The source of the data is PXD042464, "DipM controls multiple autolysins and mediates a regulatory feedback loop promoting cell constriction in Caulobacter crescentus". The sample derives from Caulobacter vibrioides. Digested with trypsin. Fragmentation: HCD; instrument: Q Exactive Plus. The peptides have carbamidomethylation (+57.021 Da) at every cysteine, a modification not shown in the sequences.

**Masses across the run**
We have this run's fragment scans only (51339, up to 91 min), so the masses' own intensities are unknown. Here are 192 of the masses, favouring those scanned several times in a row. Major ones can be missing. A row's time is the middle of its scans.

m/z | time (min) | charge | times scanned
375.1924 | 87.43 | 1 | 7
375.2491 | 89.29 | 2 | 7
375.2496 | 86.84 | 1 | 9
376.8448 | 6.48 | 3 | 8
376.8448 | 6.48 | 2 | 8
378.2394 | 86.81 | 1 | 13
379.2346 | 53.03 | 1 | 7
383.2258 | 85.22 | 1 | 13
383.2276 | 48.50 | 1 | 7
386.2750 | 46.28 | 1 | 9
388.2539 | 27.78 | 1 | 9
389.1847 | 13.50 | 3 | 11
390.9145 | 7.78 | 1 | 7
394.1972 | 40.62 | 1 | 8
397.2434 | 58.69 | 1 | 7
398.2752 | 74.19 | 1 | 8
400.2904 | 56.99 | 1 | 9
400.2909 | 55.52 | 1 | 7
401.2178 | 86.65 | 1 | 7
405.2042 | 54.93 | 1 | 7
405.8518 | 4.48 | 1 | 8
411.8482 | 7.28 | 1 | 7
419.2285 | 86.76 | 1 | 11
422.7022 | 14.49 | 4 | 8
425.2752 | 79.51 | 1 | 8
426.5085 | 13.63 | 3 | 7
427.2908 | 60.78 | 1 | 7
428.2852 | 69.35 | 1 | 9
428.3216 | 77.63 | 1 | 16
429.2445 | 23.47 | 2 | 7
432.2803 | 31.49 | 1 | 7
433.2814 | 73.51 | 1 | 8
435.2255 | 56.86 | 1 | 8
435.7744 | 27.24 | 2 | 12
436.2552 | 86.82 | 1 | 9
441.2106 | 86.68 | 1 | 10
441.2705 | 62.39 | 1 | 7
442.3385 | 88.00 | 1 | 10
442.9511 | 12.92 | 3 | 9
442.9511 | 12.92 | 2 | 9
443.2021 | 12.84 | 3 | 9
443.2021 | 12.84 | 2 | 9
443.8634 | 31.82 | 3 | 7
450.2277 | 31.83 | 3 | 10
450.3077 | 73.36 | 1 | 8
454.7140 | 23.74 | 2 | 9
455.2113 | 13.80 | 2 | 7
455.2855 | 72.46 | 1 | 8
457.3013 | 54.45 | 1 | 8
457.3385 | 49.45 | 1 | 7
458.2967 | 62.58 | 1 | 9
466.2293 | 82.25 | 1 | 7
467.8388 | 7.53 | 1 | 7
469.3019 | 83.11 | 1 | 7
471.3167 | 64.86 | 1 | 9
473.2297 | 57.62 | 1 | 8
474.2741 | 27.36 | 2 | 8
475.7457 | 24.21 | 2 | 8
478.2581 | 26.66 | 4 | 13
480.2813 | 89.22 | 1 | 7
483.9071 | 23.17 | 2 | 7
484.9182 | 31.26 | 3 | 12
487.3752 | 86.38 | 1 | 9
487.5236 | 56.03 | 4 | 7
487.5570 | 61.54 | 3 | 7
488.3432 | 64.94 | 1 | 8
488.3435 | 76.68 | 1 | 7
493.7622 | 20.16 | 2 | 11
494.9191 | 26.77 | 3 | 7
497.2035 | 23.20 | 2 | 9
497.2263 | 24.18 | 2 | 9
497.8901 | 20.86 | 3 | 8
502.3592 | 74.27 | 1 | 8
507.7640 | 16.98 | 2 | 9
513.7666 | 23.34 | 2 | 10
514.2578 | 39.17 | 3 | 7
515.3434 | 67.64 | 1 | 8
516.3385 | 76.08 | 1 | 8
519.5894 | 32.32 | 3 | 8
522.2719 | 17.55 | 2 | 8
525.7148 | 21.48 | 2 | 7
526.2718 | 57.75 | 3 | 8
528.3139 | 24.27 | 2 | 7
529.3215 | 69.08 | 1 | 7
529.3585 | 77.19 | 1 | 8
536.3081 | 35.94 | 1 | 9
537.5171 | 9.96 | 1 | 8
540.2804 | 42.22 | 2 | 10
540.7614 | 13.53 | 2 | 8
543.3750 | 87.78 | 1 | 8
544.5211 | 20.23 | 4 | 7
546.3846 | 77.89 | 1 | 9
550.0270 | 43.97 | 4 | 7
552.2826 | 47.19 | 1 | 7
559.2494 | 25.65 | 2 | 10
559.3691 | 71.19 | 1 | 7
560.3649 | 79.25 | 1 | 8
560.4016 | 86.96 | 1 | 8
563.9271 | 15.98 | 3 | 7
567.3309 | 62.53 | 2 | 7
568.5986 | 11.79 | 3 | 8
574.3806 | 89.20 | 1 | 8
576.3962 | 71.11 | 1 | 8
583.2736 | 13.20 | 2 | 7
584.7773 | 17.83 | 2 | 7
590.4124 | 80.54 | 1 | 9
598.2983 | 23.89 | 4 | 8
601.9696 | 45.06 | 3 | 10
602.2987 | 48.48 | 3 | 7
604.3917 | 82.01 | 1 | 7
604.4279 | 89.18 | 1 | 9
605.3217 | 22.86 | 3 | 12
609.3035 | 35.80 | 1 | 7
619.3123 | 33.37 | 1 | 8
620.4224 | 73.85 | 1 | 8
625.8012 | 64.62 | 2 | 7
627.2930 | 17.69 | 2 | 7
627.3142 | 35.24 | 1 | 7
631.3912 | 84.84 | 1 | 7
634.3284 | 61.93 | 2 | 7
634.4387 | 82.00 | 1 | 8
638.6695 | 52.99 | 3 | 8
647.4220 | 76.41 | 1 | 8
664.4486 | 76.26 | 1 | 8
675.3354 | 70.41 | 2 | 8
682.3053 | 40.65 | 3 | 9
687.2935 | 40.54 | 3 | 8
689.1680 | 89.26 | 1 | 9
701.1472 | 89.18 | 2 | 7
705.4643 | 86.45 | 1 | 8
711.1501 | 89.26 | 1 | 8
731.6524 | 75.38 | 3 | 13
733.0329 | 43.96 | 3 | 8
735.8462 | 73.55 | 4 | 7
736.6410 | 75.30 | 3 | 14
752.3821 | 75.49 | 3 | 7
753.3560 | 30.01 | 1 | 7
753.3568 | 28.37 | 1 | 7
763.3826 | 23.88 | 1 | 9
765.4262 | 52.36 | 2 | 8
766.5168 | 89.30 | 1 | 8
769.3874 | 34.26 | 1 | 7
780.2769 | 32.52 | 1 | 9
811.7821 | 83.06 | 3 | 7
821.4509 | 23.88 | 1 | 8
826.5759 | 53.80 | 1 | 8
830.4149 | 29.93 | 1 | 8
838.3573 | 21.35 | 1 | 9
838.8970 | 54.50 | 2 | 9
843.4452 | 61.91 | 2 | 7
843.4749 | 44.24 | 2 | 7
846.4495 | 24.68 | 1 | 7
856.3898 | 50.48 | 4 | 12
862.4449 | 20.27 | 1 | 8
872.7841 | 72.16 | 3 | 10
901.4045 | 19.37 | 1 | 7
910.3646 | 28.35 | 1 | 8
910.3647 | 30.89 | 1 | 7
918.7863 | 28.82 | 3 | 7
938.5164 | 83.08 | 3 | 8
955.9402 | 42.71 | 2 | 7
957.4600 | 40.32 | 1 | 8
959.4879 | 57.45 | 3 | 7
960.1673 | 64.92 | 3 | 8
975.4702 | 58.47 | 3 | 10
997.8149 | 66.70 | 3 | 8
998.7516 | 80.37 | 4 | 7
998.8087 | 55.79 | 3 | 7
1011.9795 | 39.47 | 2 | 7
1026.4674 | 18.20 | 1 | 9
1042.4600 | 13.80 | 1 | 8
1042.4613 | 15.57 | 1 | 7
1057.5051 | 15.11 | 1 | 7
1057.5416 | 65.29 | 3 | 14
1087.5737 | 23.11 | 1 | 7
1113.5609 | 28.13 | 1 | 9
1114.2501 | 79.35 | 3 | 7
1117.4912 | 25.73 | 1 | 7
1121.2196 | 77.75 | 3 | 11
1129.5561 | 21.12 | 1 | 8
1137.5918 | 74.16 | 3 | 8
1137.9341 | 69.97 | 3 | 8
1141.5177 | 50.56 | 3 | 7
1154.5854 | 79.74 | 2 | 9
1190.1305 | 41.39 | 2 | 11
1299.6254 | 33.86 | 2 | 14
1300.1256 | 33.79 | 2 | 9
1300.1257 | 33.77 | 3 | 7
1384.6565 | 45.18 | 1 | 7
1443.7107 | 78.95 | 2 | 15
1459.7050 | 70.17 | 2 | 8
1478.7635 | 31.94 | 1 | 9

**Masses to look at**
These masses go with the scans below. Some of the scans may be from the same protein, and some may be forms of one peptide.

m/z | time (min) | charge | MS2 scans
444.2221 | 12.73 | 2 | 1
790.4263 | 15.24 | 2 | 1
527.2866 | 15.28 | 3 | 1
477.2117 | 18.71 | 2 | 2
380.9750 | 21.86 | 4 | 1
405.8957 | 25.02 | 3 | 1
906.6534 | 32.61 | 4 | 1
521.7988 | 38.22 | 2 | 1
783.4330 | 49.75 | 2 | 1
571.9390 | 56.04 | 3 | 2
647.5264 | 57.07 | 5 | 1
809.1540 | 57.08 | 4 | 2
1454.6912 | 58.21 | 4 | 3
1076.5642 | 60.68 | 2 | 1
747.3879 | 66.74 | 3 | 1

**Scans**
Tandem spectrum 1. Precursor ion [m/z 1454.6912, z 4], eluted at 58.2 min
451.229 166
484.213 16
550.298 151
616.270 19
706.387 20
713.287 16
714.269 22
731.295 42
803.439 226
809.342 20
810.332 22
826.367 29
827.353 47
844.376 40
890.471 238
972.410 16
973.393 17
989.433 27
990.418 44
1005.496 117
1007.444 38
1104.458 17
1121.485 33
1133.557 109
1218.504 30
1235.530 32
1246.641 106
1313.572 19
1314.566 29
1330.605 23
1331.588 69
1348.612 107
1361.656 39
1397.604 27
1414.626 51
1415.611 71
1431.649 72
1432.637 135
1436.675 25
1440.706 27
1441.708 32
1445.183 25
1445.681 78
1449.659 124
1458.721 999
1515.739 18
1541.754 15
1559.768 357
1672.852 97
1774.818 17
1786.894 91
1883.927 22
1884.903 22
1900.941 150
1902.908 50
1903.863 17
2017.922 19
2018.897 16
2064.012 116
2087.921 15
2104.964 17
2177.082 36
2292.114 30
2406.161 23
Peak assignments: no ion series assigned
Leading candidate: no peptide assigned
Part of the spectrum fits: ANSASANDLYNNLTPDLQDSPGVVFER, charge 2, m/z 1454.19; its peaks: 451.229: y3, 550.298: y4, 616.270: b7, 706.387: y6, 731.295: b8, 803.439: y7, 844.376: b9, 890.471: y8, 1005.496: y9, 1007.444: b10, 1121.485: b11, 1133.557: y10, 1235.530: b12, 1246.641: y11, 1348.612: b13, 1449.659: b14, 1458.721: y13, 1559.768: y14, 1672.852: y15, 1774.818: b17, 1786.894: y16, 1900.941: y17, 2017.922: b19, 2064.012: y18, 2177.082: y19, 2292.114: y20, 2406.161: y21

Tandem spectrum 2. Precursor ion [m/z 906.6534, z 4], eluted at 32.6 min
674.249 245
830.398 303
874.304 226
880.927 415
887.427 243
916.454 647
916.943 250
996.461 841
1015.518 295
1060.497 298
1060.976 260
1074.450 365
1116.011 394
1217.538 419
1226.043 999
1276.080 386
Peak assignments: 830.398: y15++, 880.927: y16++, 887.427: y8, 916.454: y17++, 996.461: y18++, 1015.518: y9, 1060.497: y19++, 1074.450: b10, 1116.011: y20-H2O++, 1217.538: y22-NH3++, 1226.043: y22++
Leading candidate: SLAECQAANEVSDEQCATSWATAQKDDAEKGPR
How sure: 90%
Also possible: n/a
From: Conserved hypothetical membrane protein (CCNA_02451, A0A0H3CAP1)

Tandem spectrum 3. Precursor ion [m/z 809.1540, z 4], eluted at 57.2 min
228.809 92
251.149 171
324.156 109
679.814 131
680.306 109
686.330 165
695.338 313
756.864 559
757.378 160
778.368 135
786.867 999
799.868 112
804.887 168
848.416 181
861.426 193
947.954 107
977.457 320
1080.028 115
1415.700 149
Peak assignments: 251.149: b2, 324.156: int. PPE, 804.887: b14++, 848.416: y7, 861.426: b15++, 977.457: y8, 1415.700: y12
Leading candidate: LHSNYFRPGGVHQDLPPELVEDIDTWAK
How sure: 60%
Also possible: another sequence or form - 40%
From: NADH-quinone oxidoreductase subunit D (nuoD, Q9A6X4), if the peptide is right

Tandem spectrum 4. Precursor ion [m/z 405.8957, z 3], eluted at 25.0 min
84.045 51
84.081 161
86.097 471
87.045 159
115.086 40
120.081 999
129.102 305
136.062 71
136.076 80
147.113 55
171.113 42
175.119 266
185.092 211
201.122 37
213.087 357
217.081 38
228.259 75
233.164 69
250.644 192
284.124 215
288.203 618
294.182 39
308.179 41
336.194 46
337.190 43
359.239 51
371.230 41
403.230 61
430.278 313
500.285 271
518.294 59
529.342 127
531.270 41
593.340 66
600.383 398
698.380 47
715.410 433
Peak assignments: 84.045: imm E-H2O, 84.081: imm K-NH3, 86.097: imm L/I, 120.081: imm F, 175.119: y1, 185.092: int. PD-CO, 213.087: int. PD, 233.164: a2, 250.644: y4++, 288.203: y2, 308.179: b5++, 371.230: int. LKE, 403.230: y3, 500.285: y4, 518.294: b4, 698.380: y6
Leading candidate: FLKEPTPDIR
How sure: 99%
Also possible: n/a
From: DNA-directed DNA polymerase (CCNA_03867, A0A0H3CCP5)

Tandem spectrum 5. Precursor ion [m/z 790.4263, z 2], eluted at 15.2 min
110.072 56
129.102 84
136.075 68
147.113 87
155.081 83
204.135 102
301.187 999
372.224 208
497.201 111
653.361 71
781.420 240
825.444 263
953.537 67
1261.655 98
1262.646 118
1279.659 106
Peak assignments: 129.102: y1-H2O, 147.113: y1, 155.081: int. PG, 204.135: y2, 301.187: y3, 372.224: y4, 497.201: b5-NH3, 653.361: y7-H2O, 781.420: precursor-H2O++, 825.444: y9, 953.537: y10, 1261.655: b13-H2O, 1262.646: b13-NH3, 1279.659: b13
Leading candidate: QAEQGLKPGAEVAPGK
How sure: 90%
Also possible: n/a
From: Uncharacterized protein (CCNA_03970, A0A0H3IWJ9)

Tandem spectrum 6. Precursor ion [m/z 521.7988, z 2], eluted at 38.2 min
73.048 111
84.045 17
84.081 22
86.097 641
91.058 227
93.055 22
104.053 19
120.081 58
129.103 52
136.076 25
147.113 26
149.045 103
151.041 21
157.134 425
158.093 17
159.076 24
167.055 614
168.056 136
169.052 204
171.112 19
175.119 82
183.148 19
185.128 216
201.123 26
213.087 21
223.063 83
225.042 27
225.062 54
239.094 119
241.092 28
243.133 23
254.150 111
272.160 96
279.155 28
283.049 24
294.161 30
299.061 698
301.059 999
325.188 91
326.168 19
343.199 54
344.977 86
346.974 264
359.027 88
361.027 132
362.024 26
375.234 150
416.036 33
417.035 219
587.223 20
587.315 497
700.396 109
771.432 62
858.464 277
Peak assignments: 86.097: imm L/I, 157.134: a2, 158.093: y1-NH3, 175.119: y1, 185.128: b2, 254.150: b3-H2O, 272.160: b3, 294.161: y5++, 325.188: b4-H2O, 326.168: int. LPD, 343.199: b4, 375.234: y3, 587.315: y5, 700.396: y6, 771.432: y7, 858.464: y8
Leading candidate: ALSALPDLSR
How sure: 99%
Also possible: n/a
From: DNA recombination-mediator protein A, SMF family (dprA, A0A0H3C9B5)

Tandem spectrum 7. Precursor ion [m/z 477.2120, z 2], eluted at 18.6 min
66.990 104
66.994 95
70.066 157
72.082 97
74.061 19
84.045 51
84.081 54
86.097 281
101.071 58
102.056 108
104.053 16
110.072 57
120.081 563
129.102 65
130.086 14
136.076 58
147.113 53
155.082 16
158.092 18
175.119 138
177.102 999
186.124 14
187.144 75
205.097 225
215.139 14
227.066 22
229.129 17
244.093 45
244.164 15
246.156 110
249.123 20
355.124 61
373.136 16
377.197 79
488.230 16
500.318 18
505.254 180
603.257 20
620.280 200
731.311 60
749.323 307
Peak assignments: 84.045: imm E-H2O, 101.071: imm Q, 102.056: imm E, 104.053: imm M, 120.081: imm F, 158.092: y1-NH3, 175.119: y1, 177.102: a2, 205.097: b2, 229.129: y2-NH3, 244.093: int. DQ, 246.156: y2, 355.124: int. EDQ-H2O, 373.136: int. EDQ, 377.197: y3, 488.230: y4-NH3, 505.254: y4, 603.257: y5-NH3, 620.280: y5, 731.311: y6-H2O, 749.323: y6
Leading candidate: GFEDQMAR
How sure: 99%
Also possible: n/a
From: Uncharacterized protein (CCNA_00438, A0A0H3C5W5)

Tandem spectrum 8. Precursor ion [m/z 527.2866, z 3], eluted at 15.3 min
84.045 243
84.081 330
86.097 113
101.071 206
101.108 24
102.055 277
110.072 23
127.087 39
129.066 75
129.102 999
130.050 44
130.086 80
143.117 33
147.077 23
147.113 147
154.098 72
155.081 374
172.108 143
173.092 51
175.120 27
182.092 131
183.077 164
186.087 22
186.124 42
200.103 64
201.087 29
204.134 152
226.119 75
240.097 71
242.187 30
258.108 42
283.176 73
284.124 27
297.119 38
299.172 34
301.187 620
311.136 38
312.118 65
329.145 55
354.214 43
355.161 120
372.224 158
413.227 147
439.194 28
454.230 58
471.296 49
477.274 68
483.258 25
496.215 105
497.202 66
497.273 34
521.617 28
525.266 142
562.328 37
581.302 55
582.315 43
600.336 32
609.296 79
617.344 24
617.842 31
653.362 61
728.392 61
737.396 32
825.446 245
Same neutral mass as scan 5, at another charge and at about the same time. The peaks in common include that scan's y1, y2, y3, y4 and y9.
Peak assignments: 84.045: imm E-H2O, 84.081: imm K-NH3, 86.097: imm L/I, 101.071: a1, 101.108: imm K, 102.055: imm E, 127.087: int. PG-CO, 129.066: int. GA, 129.102: y1-H2O, 130.086: y1-NH3, 147.113: y1, 155.081: int. PG, 172.108: a2, 173.092: int. AE-CO, 182.092: b2-H2O, 183.077: b2-NH3, 186.087: int. QG, 186.124: y2-H2O, 200.103: b2, 201.087: int. AE, 204.134: y2, 226.119: int. PGA, 240.097: int. EQ-H2O, 242.187: int. LK, 258.108: int. EQ, 283.176: y3-H2O, 299.172: int. QGL, 301.187: y3, 311.136: b3-H2O, 312.118: b3-NH3, 329.145: b3, 354.214: y4-H2O, 355.161: int. PGAE, 372.224: y4, 413.227: y9++, 439.194: b4-H2O, 454.230: int. PGAEV, 471.296: y5, 477.274: y10++, 496.215: b5-H2O, 497.202: b5-NH3, 525.266: int. PGAEVA, 562.328: y12++, 600.336: y6, 609.296: b6-H2O, 617.842: y13-NH3++, 653.362: y7-H2O, 728.392: y8, 737.396: b7-H2O, 825.446: y9
Leading candidate: QAEQGLKPGAEVAPGK
How sure: 99%
Also possible: n/a
From: Uncharacterized protein (CCNA_03970, A0A0H3IWJ9)

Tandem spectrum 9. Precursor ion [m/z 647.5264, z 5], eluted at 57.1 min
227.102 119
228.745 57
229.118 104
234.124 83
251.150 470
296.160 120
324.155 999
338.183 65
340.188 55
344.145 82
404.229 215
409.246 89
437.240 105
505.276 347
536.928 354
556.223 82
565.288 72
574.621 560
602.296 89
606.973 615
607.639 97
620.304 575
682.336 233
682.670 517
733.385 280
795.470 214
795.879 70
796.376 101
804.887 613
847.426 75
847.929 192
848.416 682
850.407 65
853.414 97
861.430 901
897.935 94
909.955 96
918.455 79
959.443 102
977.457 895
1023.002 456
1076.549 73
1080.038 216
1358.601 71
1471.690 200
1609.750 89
Peak assignments: 227.102: int. PE, 229.118: int. DL, 251.150: b2, 324.155: int. PPE, 338.183: b3, 340.188: int. PEL, 344.145: int. VED, 404.229: y3, 437.240: int. LPPE, 505.276: y4, 536.928: b14+++, 574.621: b15+++, 602.296: y5-H2O, 606.973: b16+++, 620.304: y5, 682.336: b18+++, 682.670: b18+++ isotope, 733.385: y6, 795.879: b14-H2O++, 796.376: b14-NH3++, 804.887: b14++, 848.416: y7, 861.430: b15++, 909.955: b16++, 918.455: b7, 959.443: y8-H2O, 977.457: y8, 1023.002: b18++
Leading candidate: LHSNYFRPGGVHQDLPPELVEDIDTWAK
How sure: 99%
Also possible: n/a
From: NADH-quinone oxidoreductase subunit D (nuoD, Q9A6X4)

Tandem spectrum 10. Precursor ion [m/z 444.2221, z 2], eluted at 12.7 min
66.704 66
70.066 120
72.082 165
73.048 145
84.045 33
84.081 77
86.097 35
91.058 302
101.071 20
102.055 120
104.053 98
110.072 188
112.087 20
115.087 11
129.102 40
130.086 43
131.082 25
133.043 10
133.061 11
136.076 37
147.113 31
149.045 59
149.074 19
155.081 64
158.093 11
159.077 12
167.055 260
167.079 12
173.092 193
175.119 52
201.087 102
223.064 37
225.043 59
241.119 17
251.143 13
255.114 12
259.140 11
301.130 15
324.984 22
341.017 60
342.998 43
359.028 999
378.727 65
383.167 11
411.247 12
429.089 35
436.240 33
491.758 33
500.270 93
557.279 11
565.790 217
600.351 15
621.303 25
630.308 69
Peak assignments: no ion series assigned
Leading candidate: unknown

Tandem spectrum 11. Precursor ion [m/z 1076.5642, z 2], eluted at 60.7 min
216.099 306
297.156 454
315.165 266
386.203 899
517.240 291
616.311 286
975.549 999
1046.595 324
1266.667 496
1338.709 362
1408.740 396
Peak assignments: 216.099: b2, 297.156: b3-H2O, 315.165: b3, 386.203: b4, 517.240: b5, 616.311: b6, 975.549: y8, 1046.595: y9, 1266.667: y11, 1408.740: y13
Leading candidate: NTVAMVQAAGYAPQVVEYLK
How sure: 90%
Also possible: n/a
From: Arsenate reductase (CCNA_01571, A0A0H3C8A8)

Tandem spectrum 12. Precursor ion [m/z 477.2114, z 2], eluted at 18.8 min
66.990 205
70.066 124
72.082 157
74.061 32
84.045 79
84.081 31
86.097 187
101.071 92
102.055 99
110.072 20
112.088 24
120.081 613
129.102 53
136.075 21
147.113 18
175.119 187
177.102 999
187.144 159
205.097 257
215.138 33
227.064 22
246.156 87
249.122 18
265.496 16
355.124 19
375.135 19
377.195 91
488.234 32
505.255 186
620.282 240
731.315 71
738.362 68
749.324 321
Same precursor as scan 7 and at about the same time. The peaks in common include scan 7's b2, y1, y2, y3, y4, y5 and y6.
Peak assignments: 84.045: imm E-H2O, 101.071: imm Q, 102.055: imm E, 112.088: imm R-NH3, 120.081: imm F, 175.119: y1, 177.102: a2, 205.097: b2, 246.156: y2, 375.135: int. DQM, 377.195: y3, 505.255: y4, 620.282: y5, 731.315: y6-H2O, 749.324: y6
Leading candidate: GFEDQMAR
How sure: 99%
Also possible: n/a
From: Uncharacterized protein (CCNA_00438, A0A0H3C5W5)

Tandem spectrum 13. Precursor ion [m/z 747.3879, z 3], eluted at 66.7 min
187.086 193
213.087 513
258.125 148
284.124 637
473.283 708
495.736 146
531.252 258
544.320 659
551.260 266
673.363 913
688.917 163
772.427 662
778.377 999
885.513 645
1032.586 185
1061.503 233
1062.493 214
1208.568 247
Peak assignments: 213.087: int. PD, 284.124: int. PDA, 473.283: y5, 495.736: b9++, 531.252: b10++, 544.320: y6, 551.260: b5, 673.363: y7, 772.427: y8, 778.377: b7, 885.513: y9, 1032.586: y10, 1061.503: b10, 1208.568: b11
Leading candidate: HVEGQLNPDAFFLVEAGALGR
How sure: 99%
Also possible: n/a
From: DNA-directed DNA polymerase (CCNA_03867, A0A0H3CCP5)

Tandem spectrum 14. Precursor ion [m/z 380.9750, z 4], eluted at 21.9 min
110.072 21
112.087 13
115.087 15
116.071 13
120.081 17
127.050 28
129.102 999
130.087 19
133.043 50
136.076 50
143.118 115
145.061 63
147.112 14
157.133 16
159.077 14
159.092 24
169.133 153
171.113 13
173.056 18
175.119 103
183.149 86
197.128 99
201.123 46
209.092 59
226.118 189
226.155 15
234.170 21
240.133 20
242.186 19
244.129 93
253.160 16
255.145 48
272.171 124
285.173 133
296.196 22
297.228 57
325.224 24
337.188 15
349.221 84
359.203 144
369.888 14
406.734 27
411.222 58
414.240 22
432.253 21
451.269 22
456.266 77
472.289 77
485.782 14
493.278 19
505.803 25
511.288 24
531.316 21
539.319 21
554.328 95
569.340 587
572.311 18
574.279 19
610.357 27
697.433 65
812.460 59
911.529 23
Peak assignments: 112.087: imm R-NH3, 143.118: int. GL-CO, 145.061: a2, 169.133: int. PV-CO, 171.113: int. GL, 173.056: b2, 175.119: y1, 197.128: int. PV, 201.123: int. IS, 226.155: int. KP, 242.186: int. LK, 244.129: int. DK, 255.145: y2-NH3, 272.171: y2, 285.173: y5++, 296.196: int. PVV, 325.224: int. KPV, 349.221: y6++, 359.203: y3, 369.888: y10+++, 406.734: y7++, 411.222: int. PVVD, 456.266: y8++, 472.289: y4, 493.278: b5-H2O, 505.803: y9++, 511.288: b5, 539.319: int. PVVDK, 554.328: y10++, 569.340: y5, 610.357: b6, 697.433: y6, 812.460: y7, 911.529: y8
Leading candidate: DGLKPVVDKPISPR
How sure: 99%
Also possible: n/a
From: Two-component receiver domain protein (CCNA_02659, A0A0H3C9M1)

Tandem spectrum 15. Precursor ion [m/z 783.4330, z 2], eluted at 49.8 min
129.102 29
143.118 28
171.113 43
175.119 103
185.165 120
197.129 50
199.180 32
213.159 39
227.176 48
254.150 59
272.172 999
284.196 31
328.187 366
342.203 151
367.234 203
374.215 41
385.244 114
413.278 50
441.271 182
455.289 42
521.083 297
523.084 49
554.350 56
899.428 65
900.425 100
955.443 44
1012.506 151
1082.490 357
Peak assignments: 175.119: y1, 185.165: a2, 199.180: int. LI-CO, 213.159: b2, 227.176: int. LI, 272.172: y2, 328.187: b3, 342.203: int. IDL, 413.278: a4, 441.271: b4, 455.289: int. IDLI, 554.350: b5, 899.428: y8, 1012.506: y9
Leading candidate: VIDLILAEQPSDPR
How sure: 99%
Also possible: n/a
From: Conserved hypothetical membrane protein (CCNA_03059, A0A0H3CBA6)

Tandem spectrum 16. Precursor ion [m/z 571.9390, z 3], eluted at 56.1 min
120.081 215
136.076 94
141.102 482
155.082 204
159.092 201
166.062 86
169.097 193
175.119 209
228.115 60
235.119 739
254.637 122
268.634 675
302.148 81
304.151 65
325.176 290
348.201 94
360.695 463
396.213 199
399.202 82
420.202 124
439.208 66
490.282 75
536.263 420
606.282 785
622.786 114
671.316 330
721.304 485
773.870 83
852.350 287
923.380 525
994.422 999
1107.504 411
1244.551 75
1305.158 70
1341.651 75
Peak assignments: 120.081: imm F, 141.102: a2, 155.082: int. PG, 159.092: imm W, 169.097: b2, 175.119: y1, 235.119: int. PH, 302.148: int. PGF, 304.151: b6++, 348.201: int. PHL, 360.695: b7++, 396.213: b8++, 399.202: int. PGFP, 420.202: y3, 439.208: int. GFPH, 536.263: int. PGFPH, 606.282: y4, 622.786: y10++, 671.316: y11++, 721.304: y5, 852.350: y6, 923.380: y7, 994.422: y8, 1107.504: y9
Leading candidate: APGFPHLAAMDWMNR
How sure: 99%
Also possible: n/a
From: NADH-quinone oxidoreductase subunit D (nuoD, Q9A6X4)

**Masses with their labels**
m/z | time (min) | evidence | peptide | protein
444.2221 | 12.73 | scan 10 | unknown | -
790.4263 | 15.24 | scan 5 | QAEQGLKPGAEVAPGK | Uncharacterized protein (A0A0H3IWJ9)
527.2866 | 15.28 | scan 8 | QAEQGLKPGAEVAPGK | Uncharacterized protein (A0A0H3IWJ9)
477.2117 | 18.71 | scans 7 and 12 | GFEDQMAR | Uncharacterized protein (A0A0H3C5W5)
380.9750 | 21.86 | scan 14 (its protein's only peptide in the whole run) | DGLKPVVDKPISPR | Two-component receiver domain protein (A0A0H3C9M1) (rests on one peptide)
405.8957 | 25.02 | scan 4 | FLKEPTPDIR | DNA-directed DNA polymerase (A0A0H3CCP5)
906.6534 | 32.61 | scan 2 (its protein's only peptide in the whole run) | SLAECQAANEVSDEQCATSWATAQKDDAEKGPR | Conserved hypothetical membrane protein (A0A0H3CAP1) (rests on one peptide)
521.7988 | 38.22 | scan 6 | ALSALPDLSR | dprA
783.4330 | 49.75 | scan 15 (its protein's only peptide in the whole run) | VIDLILAEQPSDPR | Conserved hypothetical membrane protein (A0A0H3CBA6) (rests on one peptide)
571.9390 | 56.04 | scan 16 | APGFPHLAAMDWMNR | nuoD
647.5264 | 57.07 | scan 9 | LHSNYFRPGGVHQDLPPELVEDIDTWAK | nuoD
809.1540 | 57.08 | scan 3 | LHSNYFRPGGVHQDLPPELVEDIDTWAK (uncertain) | nuoD, if the peptide is right
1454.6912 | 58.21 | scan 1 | unknown | -
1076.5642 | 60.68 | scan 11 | NTVAMVQAAGYAPQVVEYLK | Arsenate reductase (A0A0H3C8A8)
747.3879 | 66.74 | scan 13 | HVEGQLNPDAFFLVEAGALGR | DNA-directed DNA polymerase (A0A0H3CCP5)

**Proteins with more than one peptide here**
- Scans 4 and 13: 2 peptides of DNA-directed DNA polymerase (CCNA_03867, A0A0H3CCP5). These scans cover residues 12-21 and 107-127 of its 350 residues.
- Scans 9 and 16: 2 peptides of NADH-quinone oxidoreductase subunit D (nuoD, Q9A6X4). These scans cover residues 155-182 and 361-375 of its 398 residues. Scan 3 may belong here too.